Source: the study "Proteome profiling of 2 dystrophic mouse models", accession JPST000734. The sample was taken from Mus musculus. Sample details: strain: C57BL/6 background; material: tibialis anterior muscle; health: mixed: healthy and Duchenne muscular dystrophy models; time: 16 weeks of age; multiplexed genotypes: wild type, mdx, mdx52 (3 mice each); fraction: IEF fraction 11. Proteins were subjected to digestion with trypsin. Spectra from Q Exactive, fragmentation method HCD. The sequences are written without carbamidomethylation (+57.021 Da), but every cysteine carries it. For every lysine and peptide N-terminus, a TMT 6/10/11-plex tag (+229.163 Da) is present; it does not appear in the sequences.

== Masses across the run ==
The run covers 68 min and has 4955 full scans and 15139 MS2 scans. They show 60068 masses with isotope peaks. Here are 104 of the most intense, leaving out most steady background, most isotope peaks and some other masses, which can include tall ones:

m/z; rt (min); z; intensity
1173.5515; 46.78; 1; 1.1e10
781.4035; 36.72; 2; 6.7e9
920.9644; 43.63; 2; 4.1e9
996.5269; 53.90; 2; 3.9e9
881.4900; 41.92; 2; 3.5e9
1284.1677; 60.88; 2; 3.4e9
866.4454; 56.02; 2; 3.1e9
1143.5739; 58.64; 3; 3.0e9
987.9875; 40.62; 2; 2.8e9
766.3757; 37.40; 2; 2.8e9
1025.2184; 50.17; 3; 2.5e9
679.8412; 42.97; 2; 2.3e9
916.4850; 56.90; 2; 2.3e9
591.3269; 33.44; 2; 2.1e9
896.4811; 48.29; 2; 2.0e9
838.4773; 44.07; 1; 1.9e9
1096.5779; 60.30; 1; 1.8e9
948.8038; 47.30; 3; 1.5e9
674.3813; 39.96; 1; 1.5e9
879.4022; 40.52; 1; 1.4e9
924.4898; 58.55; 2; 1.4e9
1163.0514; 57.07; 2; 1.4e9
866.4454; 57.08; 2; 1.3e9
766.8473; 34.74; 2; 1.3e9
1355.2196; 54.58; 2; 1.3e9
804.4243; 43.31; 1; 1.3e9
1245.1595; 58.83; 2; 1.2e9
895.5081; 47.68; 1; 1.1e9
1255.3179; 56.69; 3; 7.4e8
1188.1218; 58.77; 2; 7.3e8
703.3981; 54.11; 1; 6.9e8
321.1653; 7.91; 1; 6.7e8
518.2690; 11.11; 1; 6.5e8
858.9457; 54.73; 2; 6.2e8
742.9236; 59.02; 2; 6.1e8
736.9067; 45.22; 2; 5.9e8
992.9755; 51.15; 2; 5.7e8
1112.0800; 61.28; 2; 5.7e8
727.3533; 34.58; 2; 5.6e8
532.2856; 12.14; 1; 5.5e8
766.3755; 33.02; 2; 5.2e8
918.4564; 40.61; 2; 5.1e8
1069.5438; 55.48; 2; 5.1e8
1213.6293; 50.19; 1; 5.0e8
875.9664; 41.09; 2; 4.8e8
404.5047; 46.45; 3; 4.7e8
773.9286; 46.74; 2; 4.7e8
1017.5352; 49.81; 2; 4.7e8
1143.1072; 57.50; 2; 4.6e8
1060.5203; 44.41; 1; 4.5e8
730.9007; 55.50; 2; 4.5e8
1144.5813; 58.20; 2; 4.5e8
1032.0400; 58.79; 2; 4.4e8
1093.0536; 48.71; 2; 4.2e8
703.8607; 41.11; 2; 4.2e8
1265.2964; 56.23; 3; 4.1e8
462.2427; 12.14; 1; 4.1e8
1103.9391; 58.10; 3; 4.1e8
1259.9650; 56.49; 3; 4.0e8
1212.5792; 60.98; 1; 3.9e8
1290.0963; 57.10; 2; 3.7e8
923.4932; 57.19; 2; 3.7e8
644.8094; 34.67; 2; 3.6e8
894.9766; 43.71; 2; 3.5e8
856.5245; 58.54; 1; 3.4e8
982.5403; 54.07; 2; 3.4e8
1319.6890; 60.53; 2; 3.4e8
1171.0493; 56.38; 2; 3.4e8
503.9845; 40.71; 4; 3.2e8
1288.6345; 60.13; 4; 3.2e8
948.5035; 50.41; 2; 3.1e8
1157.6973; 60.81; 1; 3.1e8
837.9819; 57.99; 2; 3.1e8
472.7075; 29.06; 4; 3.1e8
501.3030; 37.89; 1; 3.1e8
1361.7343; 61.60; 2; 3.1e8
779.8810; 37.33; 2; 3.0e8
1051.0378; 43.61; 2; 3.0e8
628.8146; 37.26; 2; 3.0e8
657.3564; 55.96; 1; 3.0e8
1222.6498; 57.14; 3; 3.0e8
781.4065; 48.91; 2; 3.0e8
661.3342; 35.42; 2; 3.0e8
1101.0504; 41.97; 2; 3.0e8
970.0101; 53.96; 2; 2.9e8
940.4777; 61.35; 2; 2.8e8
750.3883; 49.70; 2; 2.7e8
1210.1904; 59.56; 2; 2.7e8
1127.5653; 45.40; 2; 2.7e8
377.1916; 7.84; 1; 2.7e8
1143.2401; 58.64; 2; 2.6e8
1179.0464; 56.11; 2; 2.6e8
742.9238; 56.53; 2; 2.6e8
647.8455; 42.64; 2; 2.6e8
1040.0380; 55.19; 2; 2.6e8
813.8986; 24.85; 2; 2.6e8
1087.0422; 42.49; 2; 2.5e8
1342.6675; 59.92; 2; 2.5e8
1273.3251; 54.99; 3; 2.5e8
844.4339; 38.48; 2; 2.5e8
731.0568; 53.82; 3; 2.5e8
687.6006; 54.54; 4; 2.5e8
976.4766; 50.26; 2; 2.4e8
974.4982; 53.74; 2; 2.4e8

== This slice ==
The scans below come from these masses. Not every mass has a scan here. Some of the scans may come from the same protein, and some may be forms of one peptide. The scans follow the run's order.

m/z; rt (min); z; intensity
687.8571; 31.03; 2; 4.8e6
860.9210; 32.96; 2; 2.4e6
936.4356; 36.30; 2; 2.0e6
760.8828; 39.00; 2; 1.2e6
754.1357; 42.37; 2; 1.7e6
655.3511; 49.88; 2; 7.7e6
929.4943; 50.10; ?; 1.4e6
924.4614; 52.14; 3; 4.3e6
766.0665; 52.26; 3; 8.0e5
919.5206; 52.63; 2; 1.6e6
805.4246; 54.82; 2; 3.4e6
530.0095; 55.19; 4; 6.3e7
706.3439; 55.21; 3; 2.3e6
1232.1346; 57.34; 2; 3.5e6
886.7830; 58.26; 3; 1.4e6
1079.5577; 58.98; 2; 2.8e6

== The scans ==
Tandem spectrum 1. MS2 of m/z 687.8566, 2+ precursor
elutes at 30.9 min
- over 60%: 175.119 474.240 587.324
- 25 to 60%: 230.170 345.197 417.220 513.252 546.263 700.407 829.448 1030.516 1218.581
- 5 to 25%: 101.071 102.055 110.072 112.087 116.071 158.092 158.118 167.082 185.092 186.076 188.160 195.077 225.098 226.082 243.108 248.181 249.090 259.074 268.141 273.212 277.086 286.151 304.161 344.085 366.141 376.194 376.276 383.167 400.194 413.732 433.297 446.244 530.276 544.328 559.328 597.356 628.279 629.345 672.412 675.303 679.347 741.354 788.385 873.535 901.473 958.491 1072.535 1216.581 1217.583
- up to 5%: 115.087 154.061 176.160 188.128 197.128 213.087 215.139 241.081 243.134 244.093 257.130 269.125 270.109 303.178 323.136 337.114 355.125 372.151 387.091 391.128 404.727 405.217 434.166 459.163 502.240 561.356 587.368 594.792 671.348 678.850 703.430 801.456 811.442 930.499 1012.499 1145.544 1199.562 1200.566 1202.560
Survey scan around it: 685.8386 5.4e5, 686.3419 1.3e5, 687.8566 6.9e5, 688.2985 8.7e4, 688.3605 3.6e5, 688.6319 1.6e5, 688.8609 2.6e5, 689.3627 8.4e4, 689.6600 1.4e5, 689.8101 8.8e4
Possible identities:
1) DELIEENQR | 0.99
Source protein: Leucine-rich repeat flightless-interacting protein 2 (Lrrfip2, A0A668KLE1)
Annotation: 175.119 (y_1); 303.178 (y_2); 417.220 (y_3); 546.263 (y_4); 675.303 (y_5); 788.385 (y_6); 901.473 (y_7); 1030.516 (y_8); 345.197 (b_1); 474.240 (b_2); 587.324 (b_3); 700.407 (b_4); 829.448 (b_5); 958.491 (b_6); 1072.535 (b_7); 158.092 (y_1-NH3); 286.151 (y_2-NH3); 400.194 (y_3-NH3); 1012.499 (y_8-H2O); 811.442 (b_5-H2O); 446.244 (a_2); 559.328 (a_3); 672.412 (a_4); 801.456 (a_5); 930.499 (a_6); 678.850 (parent-H2O++); 679.347 (parent-NH3++); 215.139 (EL-CO internal); 226.082 (EN-H2O internal); 243.108 (NQ internal); 243.134 (EL internal); 244.093 (EN internal); 372.151 (ENQ internal); 101.071 (immonium Q); 102.055 (immonium E); 112.087 (immonium R-NH3); 230.170 (cleaved tag)

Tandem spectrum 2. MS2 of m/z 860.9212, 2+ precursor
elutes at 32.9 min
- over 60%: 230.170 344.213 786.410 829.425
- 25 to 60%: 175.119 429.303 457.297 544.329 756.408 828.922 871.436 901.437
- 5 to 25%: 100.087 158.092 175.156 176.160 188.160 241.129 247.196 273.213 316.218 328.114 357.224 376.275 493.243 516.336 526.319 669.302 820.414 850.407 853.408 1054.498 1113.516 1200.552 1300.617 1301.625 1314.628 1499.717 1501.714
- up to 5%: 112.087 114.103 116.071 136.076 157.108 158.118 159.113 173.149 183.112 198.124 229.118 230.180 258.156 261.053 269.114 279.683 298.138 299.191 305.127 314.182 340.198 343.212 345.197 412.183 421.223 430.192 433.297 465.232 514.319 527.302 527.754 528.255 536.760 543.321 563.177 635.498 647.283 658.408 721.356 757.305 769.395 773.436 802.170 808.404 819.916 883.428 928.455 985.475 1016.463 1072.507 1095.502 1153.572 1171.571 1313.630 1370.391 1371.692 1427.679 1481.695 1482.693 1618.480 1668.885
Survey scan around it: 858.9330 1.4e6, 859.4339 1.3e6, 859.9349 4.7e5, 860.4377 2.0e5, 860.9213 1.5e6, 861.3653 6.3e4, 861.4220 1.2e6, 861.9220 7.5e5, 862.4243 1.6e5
Possible identities:
1) NLSPDDGGSVEVM(+15.99)R | 0.99
Source protein: WD repeat domain 36 (Wdr36, Q3TAQ9)
Annotation: 175.119 (y_1); 421.223 (y_3); 850.407 (y_8); 344.213 (b_1); 457.297 (b_2); 544.329 (b_3); 756.408 (b_5); 871.436 (b_6); 928.455 (b_7); 985.475 (b_8); 1072.507 (b_9); 1171.571 (b_10); 1300.617 (b_11); 157.108 (y_1-H2O); 158.092 (y_1-NH3); 258.156 (y_2-CH4SO); 305.127 (y_2-NH3); 357.224 (y_3-CH4SO); 786.410 (y_8-CH4SO); 901.437 (y_9-CH4SO); 1016.463 (y_10-CH4SO); 1113.516 (y_11-CH4SO); 1200.552 (y_12-CH4SO); 1313.630 (y_13-CH4SO); 526.319 (b_3-H2O); 527.302 (b_3-NH3); 1054.498 (b_9-H2O); 1153.572 (b_10-H2O); 316.218 (a_1); 429.303 (a_2); 516.336 (a_3); 828.922 (parent-CH4SO++); 229.118 (VE internal); 328.114 (PDD internal); 112.087 (immonium R-NH3); 230.170 (cleaved tag); 829.425 (parent-CH4SO++ 13C); 1301.625 (b_11 13C)

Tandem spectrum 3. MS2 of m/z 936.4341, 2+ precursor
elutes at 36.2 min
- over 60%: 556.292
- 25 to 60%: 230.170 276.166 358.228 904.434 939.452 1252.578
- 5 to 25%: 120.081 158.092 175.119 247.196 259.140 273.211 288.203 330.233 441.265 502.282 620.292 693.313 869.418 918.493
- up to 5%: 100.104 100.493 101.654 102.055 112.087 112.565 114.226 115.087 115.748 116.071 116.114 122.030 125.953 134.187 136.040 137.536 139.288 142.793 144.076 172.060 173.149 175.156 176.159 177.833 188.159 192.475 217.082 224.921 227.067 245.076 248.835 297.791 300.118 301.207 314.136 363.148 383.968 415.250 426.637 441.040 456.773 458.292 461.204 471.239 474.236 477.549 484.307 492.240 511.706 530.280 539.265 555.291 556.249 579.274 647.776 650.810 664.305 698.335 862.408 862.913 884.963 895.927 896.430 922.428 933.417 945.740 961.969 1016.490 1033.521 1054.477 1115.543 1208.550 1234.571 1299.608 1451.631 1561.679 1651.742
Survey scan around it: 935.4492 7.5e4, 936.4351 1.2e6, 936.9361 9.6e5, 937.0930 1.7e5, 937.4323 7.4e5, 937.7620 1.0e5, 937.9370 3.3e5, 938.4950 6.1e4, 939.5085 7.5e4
Possible identities:
1) QM(+15.99)DPTDFVNSSETR | 0.99
Source protein: CLIP-associating protein 1 (Clasp1, A0A087WNW8)
Annotation: 175.119 (y_1); 276.166 (y_2); 492.240 (y_4); 579.274 (y_5); 693.313 (y_6); 939.452 (y_8); 1054.477 (y_9); 1252.578 (y_11); 358.228 (b_1); 620.292 (b_3); 933.417 (b_6); 158.092 (y_1-NH3); 259.140 (y_2-NH3); 922.428 (y_8-NH3); 1234.571 (y_11-H2O); 441.265 (b_2-CH4SO); 556.292 (b_3-CH4SO); 869.418 (b_6-CH4SO); 1016.490 (b_7-CH4SO); 330.233 (a_1); 904.434 (parent-CH4SO++); 314.136 (DPT internal); 461.204 (PTDF internal); 102.055 (immonium E); 112.087 (immonium R-NH3); 120.081 (immonium F); 230.170 (cleaved tag)

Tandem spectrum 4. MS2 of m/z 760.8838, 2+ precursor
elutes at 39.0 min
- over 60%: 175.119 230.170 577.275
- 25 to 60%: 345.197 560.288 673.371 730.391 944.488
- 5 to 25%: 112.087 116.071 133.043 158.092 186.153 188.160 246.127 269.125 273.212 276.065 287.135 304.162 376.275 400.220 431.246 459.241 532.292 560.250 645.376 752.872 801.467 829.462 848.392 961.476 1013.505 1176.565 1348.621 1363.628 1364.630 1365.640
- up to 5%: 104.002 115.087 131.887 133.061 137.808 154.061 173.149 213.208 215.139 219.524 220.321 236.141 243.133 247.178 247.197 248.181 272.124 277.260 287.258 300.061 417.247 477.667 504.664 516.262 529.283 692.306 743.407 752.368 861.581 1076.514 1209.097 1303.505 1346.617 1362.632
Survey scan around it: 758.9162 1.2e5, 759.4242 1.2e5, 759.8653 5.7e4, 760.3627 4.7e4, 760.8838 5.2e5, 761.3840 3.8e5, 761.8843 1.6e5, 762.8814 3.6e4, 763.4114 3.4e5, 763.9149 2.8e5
Possible identities:
1) DNTLGVDCIER | 0.99
Source protein: Nidogen-1 (Nid1, P10493)
Annotation: 175.119 (y_1); 304.162 (y_2); 417.247 (y_3); 577.275 (y_4); 692.306 (y_5); 848.392 (y_7); 961.476 (y_8); 1176.565 (y_10); 345.197 (b_1); 459.241 (b_2); 560.288 (b_3); 673.371 (b_4); 730.391 (b_5); 829.462 (b_6); 944.488 (b_7); 158.092 (y_1-NH3); 287.135 (y_2-NH3); 400.220 (y_3-NH3); 560.250 (y_4-NH3); 431.246 (a_2); 532.292 (a_3); 645.376 (a_4); 801.467 (a_6); 752.368 (parent-NH3++); 215.139 (TL internal); 243.133 (IE internal); 272.124 (GVD internal); 276.065 (DC internal); 112.087 (immonium R-NH3); 133.043 (immonium C(cam)); 230.170 (cleaved tag)

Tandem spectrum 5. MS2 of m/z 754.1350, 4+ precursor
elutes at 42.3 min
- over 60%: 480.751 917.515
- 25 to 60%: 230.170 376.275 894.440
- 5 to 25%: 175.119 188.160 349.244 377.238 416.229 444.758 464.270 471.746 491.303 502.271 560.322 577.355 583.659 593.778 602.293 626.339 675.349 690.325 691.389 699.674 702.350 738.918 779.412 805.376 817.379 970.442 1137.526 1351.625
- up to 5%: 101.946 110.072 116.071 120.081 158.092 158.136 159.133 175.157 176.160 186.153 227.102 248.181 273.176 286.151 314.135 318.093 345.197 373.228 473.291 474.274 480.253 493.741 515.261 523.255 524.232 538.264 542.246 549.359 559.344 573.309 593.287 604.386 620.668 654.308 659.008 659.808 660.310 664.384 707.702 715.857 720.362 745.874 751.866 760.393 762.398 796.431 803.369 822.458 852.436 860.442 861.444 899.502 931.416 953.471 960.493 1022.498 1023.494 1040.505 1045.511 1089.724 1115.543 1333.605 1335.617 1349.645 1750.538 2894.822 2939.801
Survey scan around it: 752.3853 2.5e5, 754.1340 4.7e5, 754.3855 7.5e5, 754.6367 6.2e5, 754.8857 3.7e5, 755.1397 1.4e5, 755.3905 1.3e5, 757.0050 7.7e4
Possible identities:
1) FSLSDDQN(+0.98)ERDSKDPESLDK | 0.90
2) FSLSDDQ(+0.98)NERDSKDPESLDK | 0.05
Positional isomers that this scan does not fully resolve.
Source protein: Microtubule-associated protein (Map4, A0A0G2JFH2)
Annotation under the best match: 376.275 (y_1); 491.303 (y_2); 604.386 (y_3); 917.515 (y_6); 738.918 (y_9++); 796.431 (y_10++); 626.339 (y_12+++); 377.238 (b_1); 464.270 (b_2); 577.355 (b_3); 664.384 (b_4); 779.412 (b_5); 894.440 (b_6); 1022.498 (b_7); 1137.526 (b_8); 699.674 (b_14+++); 473.291 (y_2-H2O); 474.274 (y_2-NH3); 899.502 (y_6-H2O); 559.344 (b_3-H2O); 1040.505 (b_14-NH3++); 349.244 (a_1); 549.359 (a_3); 227.102 (PE internal); 286.151 (ER internal); 314.135 (PES internal); 318.093 (SDD internal); 542.246 (PESLD internal); 560.322 (DSK internal); 675.349 (DSKD internal); 120.081 (immonium F); 230.170 (cleaved tag)

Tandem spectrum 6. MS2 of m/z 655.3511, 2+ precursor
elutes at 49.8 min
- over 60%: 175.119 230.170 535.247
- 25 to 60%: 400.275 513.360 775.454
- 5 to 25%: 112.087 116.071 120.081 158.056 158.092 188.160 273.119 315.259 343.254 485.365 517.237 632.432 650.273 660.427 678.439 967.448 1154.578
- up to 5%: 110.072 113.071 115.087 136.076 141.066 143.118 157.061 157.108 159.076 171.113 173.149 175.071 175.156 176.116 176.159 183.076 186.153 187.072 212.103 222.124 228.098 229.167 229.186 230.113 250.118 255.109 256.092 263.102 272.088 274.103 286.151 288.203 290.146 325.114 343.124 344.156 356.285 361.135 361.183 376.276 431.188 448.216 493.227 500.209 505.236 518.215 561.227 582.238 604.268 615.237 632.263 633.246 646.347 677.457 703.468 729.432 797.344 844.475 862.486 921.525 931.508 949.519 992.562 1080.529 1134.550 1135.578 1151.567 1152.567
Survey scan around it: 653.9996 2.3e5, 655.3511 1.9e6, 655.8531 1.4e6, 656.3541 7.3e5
Possible identities:
1) IGLFN(+0.98)SSADR | 0.99
Source protein: Glycogen [starch] synthase, muscle (Gys1, Q9Z1E4)
Annotation: 175.119 (y_1); 290.146 (y_2); 361.183 (y_3); 448.216 (y_4); 535.247 (y_5); 650.273 (y_6); 797.344 (y_7); 967.448 (y_9); 343.254 (b_1); 400.275 (b_2); 513.360 (b_3); 660.427 (b_4); 775.454 (b_5); 862.486 (b_6); 949.519 (b_7); 1135.578 (b_9); 157.108 (y_1-H2O); 158.092 (y_1-NH3); 273.119 (y_2-NH3); 344.156 (y_3-NH3); 431.188 (y_4-NH3); 517.237 (y_5-H2O); 518.215 (y_5-NH3); 632.263 (y_6-H2O); 633.246 (y_6-NH3); 844.475 (b_6-H2O); 931.508 (b_7-H2O); 315.259 (a_1); 485.365 (a_3); 632.432 (a_4); 921.525 (a_7); 646.347 (parent-H2O++); 141.066 (SA-H2O internal); 143.118 (GL-CO internal); 157.061 (SS-H2O internal); 159.076 (SA internal); 171.113 (GL internal); 175.071 (SS internal); 187.072 (AD internal); 256.092 (SAD-H2O internal); 263.102 (FN(+0.98) internal); 274.103 (SAD internal); 361.135 (N(+0.98)SSA internal); 112.087 (immonium R-NH3); 120.081 (immonium F); 230.170 (cleaved tag)

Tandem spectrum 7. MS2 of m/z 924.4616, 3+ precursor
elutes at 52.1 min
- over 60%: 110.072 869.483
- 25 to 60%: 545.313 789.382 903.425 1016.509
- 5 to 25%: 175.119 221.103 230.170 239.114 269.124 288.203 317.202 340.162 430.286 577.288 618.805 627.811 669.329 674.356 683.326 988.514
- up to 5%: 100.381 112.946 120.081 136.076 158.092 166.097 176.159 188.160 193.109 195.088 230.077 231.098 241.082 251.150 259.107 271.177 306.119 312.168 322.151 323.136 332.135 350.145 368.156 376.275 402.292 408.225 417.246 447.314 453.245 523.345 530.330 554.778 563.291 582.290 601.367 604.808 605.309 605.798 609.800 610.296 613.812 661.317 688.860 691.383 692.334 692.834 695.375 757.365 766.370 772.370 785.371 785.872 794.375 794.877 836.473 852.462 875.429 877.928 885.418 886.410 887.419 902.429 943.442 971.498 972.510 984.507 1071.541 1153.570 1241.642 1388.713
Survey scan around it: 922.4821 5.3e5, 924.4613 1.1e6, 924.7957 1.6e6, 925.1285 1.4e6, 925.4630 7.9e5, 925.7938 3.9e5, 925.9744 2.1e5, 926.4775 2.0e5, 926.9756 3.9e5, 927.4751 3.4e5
Possible identities:
1) SIDEDNLHTEFGISDPGNAIEIR | 0.99
Source protein: Immunity-related GTPase family M protein 2 (Irgm2, A0A140LIF8)
Annotation: 175.119 (y_1); 288.203 (y_2); 417.246 (y_3); 530.330 (y_4); 601.367 (y_5); 869.483 (y_8); 984.507 (y_9); 1071.541 (y_10); 1241.642 (y_12); 1388.713 (y_13); 317.202 (b_1); 430.286 (b_2); 545.313 (b_3); 674.356 (b_4); 789.382 (b_5); 903.425 (b_6); 1016.509 (b_7); 1153.570 (b_8); 577.288 (b_8++); 627.811 (b_9++); 692.334 (b_10++); 794.375 (b_12++); 158.092 (y_1-NH3); 271.177 (y_2-NH3); 852.462 (y_8-NH3); 885.418 (b_6-H2O); 618.805 (b_9-H2O++); 683.326 (b_10-H2O++); 785.371 (b_12-H2O++); 943.442 (b_15-NH3++); 402.292 (a_2); 875.429 (a_6); 988.514 (a_7); 221.103 (HT-H2O internal); 230.077 (DN internal); 231.098 (TE internal); 239.114 (HT internal); 251.150 (LH internal); 269.124 (PGN internal); 340.162 (PGNA internal); 350.145 (HTE-H2O internal); 368.156 (HTE internal); 453.245 (PGNAI internal); 582.290 (PGNAIE internal); 110.072 (immonium H); 120.081 (immonium F); 230.170 (cleaved tag); 692.834 (b_10++ 13C); 794.877 (b_12++ 13C)

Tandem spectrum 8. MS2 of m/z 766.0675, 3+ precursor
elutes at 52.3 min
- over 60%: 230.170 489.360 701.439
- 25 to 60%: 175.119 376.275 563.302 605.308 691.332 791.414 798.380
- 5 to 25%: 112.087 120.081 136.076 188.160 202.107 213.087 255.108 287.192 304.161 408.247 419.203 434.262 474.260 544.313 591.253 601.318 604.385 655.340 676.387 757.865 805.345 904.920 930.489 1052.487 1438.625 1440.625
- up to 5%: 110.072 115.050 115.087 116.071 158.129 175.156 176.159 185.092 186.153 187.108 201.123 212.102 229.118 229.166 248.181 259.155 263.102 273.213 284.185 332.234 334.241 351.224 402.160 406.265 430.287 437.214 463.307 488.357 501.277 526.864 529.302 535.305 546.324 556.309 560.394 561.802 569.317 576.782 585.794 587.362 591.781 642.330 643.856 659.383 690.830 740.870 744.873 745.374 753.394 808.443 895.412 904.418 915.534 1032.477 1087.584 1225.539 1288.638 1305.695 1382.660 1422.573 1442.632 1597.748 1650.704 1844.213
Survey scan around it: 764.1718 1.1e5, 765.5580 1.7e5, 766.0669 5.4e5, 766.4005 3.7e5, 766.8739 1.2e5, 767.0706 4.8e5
Possible identities:
1) GFELDRFDGDVDPDLK | 0.99
Source protein: E3 ubiquitin-protein ligase PDZRN3 (Pdzrn3, Q69ZS0)
Annotation: 376.275 (y_1); 489.360 (y_2); 604.385 (y_3); 701.439 (y_4); 351.224 (y_4++); 915.534 (y_6); 1087.584 (y_8); 753.394 (y_11++); 287.192 (b_1); 434.262 (b_2); 563.302 (b_3); 676.387 (b_4); 791.414 (b_5); 474.260 (b_6++); 605.308 (b_8++); 691.332 (b_10++); 740.870 (b_11++); 798.380 (b_12++); 904.418 (b_14++); 587.362 (y_3-NH3); 744.873 (y_11-NH3++); 930.489 (b_6-NH3); 895.412 (b_14-H2O++); 406.265 (a_2); 535.305 (a_3); 185.092 (DP-CO internal); 201.123 (LD-CO internal); 213.087 (DP internal); 229.118 (LD internal); 263.102 (FD internal); 419.203 (DRF internal); 112.087 (immonium R-NH3); 120.081 (immonium F); 230.170 (cleaved tag); 745.374 (y_11-NH3++ 13C); 904.920 (b_14++ 13C)

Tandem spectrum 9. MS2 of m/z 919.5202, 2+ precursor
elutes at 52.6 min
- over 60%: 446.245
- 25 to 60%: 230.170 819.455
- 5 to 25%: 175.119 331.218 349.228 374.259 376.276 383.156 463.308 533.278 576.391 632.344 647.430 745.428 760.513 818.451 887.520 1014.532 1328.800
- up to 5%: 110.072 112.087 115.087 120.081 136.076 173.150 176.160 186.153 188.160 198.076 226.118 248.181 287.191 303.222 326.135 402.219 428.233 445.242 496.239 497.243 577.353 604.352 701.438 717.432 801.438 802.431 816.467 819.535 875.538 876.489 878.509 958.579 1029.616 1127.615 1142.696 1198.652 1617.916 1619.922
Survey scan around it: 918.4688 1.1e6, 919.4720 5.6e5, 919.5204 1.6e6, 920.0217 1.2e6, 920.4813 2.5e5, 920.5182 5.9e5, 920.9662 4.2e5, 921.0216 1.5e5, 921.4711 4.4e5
Possible identities:
1) TN(+0.98)SVIAM(+15.99)DLAISK | 0.99
Source protein: Nidogen-1 (Nid1, P10493)
Annotation: 376.276 (y_1); 463.308 (y_2); 576.391 (y_3); 647.430 (y_4); 760.513 (y_5); 875.538 (y_6); 331.218 (b_1); 446.245 (b_2); 533.278 (b_3); 632.344 (b_4); 745.428 (b_5); 816.467 (b_6); 958.579 (y_7-CH4SO); 1029.616 (y_8-CH4SO); 1142.696 (y_9-CH4SO); 1328.800 (y_11-CH4SO); 428.233 (b_2-H2O); 1014.532 (b_8-CH4SO); 1127.615 (b_9-CH4SO); 1198.652 (b_10-CH4SO); 303.222 (a_1); 604.352 (a_4); 717.432 (a_5); 887.520 (parent-CH4SO++); 230.170 (cleaved tag)

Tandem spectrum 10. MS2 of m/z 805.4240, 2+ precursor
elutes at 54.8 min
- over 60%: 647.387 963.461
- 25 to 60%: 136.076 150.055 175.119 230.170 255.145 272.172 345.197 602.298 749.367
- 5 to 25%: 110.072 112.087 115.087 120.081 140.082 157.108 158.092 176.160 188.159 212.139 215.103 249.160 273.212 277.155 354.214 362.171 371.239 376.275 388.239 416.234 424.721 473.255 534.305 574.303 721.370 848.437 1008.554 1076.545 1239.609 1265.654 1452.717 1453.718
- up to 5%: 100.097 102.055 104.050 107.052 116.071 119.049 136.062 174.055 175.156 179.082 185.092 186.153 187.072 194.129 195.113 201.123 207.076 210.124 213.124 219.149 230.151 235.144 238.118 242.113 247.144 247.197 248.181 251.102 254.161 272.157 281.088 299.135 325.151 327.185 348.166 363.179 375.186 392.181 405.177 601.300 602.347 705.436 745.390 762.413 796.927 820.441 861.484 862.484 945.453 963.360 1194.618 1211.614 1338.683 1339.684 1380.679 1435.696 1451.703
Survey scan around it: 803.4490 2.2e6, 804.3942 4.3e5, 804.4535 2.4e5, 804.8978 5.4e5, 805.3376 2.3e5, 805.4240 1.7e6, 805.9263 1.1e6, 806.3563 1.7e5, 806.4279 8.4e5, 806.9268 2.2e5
Possible identities:
1) DAGEFVDLYVPR | 0.99
Source protein: Small ribosomal subunit protein eS21 (Rps21, Q9CQR2)
Annotation: 175.119 (y_1); 272.172 (y_2); 371.239 (y_3); 534.305 (y_4); 647.387 (y_5); 762.413 (y_6); 861.484 (y_7); 1008.554 (y_8); 1194.618 (y_10); 1265.654 (y_11); 345.197 (b_1); 416.234 (b_2); 473.255 (b_3); 602.298 (b_4); 749.367 (b_5); 848.437 (b_6); 963.461 (b_7); 1076.545 (b_8); 1239.609 (b_9); 1338.683 (b_10); 157.108 (y_1-H2O); 158.092 (y_1-NH3); 254.161 (y_2-H2O); 255.145 (y_2-NH3); 354.214 (y_3-NH3); 745.390 (y_6-NH3); 945.453 (b_7-H2O); 388.239 (a_2); 574.303 (a_4); 721.370 (a_5); 820.441 (a_6); 1211.614 (a_9); 187.072 (GE internal); 215.103 (VD internal); 219.149 (FV-CO internal); 247.144 (FV internal); 249.160 (LY-CO internal); 277.155 (LY internal); 362.171 (FVD internal); 392.181 (DLY internal); 405.177 (AGEF internal); 102.055 (immonium E); 112.087 (immonium R-NH3); 120.081 (immonium F); 136.076 (immonium Y); 230.170 (cleaved tag); 1339.684 (b_10 13C)

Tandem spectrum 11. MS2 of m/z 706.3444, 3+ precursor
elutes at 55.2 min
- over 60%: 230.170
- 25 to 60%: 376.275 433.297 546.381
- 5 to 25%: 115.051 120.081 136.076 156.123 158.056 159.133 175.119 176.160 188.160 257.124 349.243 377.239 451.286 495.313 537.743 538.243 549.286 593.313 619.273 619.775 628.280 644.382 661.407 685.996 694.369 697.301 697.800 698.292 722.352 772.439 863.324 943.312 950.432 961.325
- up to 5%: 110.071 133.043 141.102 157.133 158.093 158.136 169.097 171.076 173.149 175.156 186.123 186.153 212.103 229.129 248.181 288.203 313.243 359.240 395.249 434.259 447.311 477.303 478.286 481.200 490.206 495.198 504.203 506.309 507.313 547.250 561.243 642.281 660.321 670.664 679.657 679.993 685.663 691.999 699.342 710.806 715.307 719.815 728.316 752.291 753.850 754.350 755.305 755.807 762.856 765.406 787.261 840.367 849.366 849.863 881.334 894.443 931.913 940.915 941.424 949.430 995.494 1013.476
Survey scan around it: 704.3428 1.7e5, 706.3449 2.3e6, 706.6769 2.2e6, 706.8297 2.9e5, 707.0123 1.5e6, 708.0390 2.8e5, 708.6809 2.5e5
Possible identities:
1) FTDEYQLYEDIGK + a calcium ion in place of two protons (+37.947 Da) (site open) | 0.90
Source protein: Calcium/calmodulin-dependent protein kinase type II subunit beta (Camk2b, P28652)
Annotation: 376.275 (y_1); 433.297 (y_2); 546.381 (y_3); 661.407 (y_4); 762.856 (y_10++); 547.250 (y_11+++); 377.239 (b_1); 478.286 (b_2); 593.313 (b_3); 722.352 (b_4); 1013.476 (b_6); 644.382 (y_4-NH3); 753.850 (y_10-H2O++); 754.350 (y_10-NH3++); 349.243 (a_1); 120.081 (immonium F); 136.076 (immonium Y); 230.170 (cleaved tag)

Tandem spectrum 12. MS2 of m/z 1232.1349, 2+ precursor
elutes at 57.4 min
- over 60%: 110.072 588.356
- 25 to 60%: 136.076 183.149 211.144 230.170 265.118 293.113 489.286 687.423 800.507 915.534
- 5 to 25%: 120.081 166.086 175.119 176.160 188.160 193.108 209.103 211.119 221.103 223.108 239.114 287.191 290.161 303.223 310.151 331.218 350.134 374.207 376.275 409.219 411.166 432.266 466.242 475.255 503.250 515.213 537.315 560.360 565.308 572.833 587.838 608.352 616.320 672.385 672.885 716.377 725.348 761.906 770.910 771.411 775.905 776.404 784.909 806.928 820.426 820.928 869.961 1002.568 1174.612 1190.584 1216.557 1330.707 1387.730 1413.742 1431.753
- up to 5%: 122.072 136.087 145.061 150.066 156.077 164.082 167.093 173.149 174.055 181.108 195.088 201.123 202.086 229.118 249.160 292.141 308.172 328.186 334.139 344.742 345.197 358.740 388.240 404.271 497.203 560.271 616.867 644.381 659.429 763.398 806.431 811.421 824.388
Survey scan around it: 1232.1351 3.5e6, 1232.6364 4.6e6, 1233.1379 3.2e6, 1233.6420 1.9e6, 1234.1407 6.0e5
Possible identities:
1) TTGVVLDSGDGVTHAVPIYEGF | 0.99
Source protein: Beta-centractin (Actr1b, Q8R5C5) (or a close relative)
Annotation: 166.086 (y_1); 223.108 (y_2); 515.213 (y_4); 725.348 (y_6); 331.218 (b_1); 432.266 (b_2); 489.286 (b_3); 588.356 (b_4); 687.423 (b_5); 800.507 (b_6); 915.534 (b_7); 1002.568 (b_8); 1174.612 (b_10); 1330.707 (b_12); 1431.753 (b_13); 784.909 (b_14++); 820.426 (b_15++); 869.961 (b_16++); 334.139 (y_3-H2O); 497.203 (y_4-H2O); 1413.742 (b_13-H2O); 775.905 (b_14-H2O++); 811.421 (b_15-H2O++); 303.223 (a_1); 404.271 (a_2); 560.360 (a_4); 659.429 (a_5); 145.061 (SG internal); 181.108 (HA-CO internal); 183.149 (PI-CO internal); 201.123 (VT internal); 209.103 (HA internal); 211.119 (TH-CO internal); 211.144 (PI internal); 221.103 (TH-H2O internal); 229.118 (LD internal); 239.114 (TH internal); 265.118 (YE-CO internal); 292.141 (THA-H2O internal); 293.113 (YE internal); 308.172 (HAV internal); 310.151 (THA internal); 328.186 (VLD internal); 350.134 (YEG internal); 374.207 (PIY internal); 409.219 (VTHA internal); 503.250 (PIYE internal); 560.271 (PIYEG internal); 110.072 (immonium H); 120.081 (immonium F); 136.076 (immonium Y); 230.170 (cleaved tag); 820.928 (b_15++ 13C)

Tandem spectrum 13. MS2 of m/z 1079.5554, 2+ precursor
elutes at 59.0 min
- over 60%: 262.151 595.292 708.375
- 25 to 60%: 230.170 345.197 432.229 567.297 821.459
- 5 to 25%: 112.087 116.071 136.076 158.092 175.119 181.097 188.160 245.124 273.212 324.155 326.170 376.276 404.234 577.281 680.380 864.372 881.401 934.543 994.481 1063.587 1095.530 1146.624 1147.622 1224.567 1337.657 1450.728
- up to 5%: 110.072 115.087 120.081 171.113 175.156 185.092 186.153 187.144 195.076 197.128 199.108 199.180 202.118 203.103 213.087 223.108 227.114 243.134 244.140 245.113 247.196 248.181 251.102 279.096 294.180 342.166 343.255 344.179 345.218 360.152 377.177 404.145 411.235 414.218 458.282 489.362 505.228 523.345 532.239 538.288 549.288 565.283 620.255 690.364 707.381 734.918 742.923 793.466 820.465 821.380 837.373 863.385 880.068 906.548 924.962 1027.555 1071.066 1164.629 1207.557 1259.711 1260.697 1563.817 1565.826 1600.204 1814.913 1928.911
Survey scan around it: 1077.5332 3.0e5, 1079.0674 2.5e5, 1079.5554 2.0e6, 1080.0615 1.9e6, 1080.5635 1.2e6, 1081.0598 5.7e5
Possible identities:
1) DSYLILETLPTE(+14.02)YDSR | 0.85
2) anything else | 0.15
Source protein: 26S proteasome regulatory subunit 6A (Psmc3, O88685)
Annotation: 175.119 (y_1); 262.151 (y_2); 377.177 (y_3); 881.401 (y_7); 994.481 (y_8); 1095.530 (y_9); 1224.567 (y_10); 1337.657 (y_11); 1450.728 (y_12); 1563.817 (y_13); 345.197 (b_1); 432.229 (b_2); 595.292 (b_3); 708.375 (b_4); 821.459 (b_5); 934.543 (b_6); 1063.587 (b_7); 1164.629 (b_8); 158.092 (y_1-NH3); 244.140 (y_2-H2O); 245.124 (y_2-NH3); 360.152 (y_3-NH3); 863.385 (y_7-H2O); 864.372 (y_7-NH3); 414.218 (b_2-H2O); 577.281 (b_3-H2O); 690.364 (b_4-H2O); 1146.624 (b_8-H2O); 1259.711 (b_9-H2O); 404.234 (a_2); 567.297 (a_3); 680.380 (a_4); 793.466 (a_5); 906.548 (a_6); 171.113 (PT-CO internal); 181.097 (PT-H2O internal); 199.108 (PT internal); 223.108 (SY-CO internal); 243.134 (LE internal); 245.113 (TE(+14.02) internal); 251.102 (SY internal); 279.096 (YD internal); 324.155 (PTE(+14.02)-H2O internal); 326.170 (LET-H2O internal); 342.166 (PTE(+14.02) internal); 344.179 (LET internal); 505.228 (PTE(+14.02)Y internal); 620.255 (PTE(+14.02)YD internal); 112.087 (immonium R-NH3); 136.076 (immonium Y); 230.170 (cleaved tag); 1147.622 (b_8-H2O 13C)

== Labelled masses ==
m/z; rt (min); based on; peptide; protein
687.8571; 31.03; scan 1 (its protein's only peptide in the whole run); DELIEENQR; Lrrfip2 (rests on one peptide)
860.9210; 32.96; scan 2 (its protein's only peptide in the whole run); NLSPDDGGSVEVM(+15.99)R; Wdr36 (rests on one peptide)
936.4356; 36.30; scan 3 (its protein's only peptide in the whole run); QM(+15.99)DPTDFVNSSETR; Clasp1 (rests on one peptide)
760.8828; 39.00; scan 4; DNTLGVDCIER; Nid1
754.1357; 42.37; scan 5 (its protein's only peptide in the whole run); FSLSDDQN(+0.98)ERDSKDPESLDK (site uncertain); Map4 (rests on one peptide)
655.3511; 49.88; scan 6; IGLFN(+0.98)SSADR; Gys1
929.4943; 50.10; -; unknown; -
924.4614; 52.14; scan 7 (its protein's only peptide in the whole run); SIDEDNLHTEFGISDPGNAIEIR; Irgm2 (rests on one peptide)
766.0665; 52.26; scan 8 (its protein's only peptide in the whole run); GFELDRFDGDVDPDLK; Pdzrn3 (rests on one peptide)
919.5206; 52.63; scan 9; TN(+0.98)SVIAM(+15.99)DLAISK; Nid1
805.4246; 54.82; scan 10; DAGEFVDLYVPR; Rps21
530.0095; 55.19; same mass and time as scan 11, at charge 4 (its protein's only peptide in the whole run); FTDEYQLYEDIGK with a calcium ion in place of two protons (+37.947 Da); the site is not settled; Camk2b (rests on one peptide)
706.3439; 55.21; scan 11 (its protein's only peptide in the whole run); FTDEYQLYEDIGK, carrying a calcium ion in place of two protons (+37.947 Da) at an undetermined site; Camk2b (rests on one peptide)
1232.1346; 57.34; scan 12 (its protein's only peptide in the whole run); TTGVVLDSGDGVTHAVPIYEGF; Actr1b (or a close relative) (rests on one peptide)
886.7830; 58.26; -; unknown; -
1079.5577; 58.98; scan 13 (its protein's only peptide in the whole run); DSYLILETLPTE(+14.02)YDSR; Psmc3 (rests on one peptide)

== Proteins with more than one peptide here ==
- Scans 4 and 9: 2 peptides of Nidogen-1 (Nid1, P10493). These scans cover residues 1168-1180 and 1234-1244 of its 1245 residues.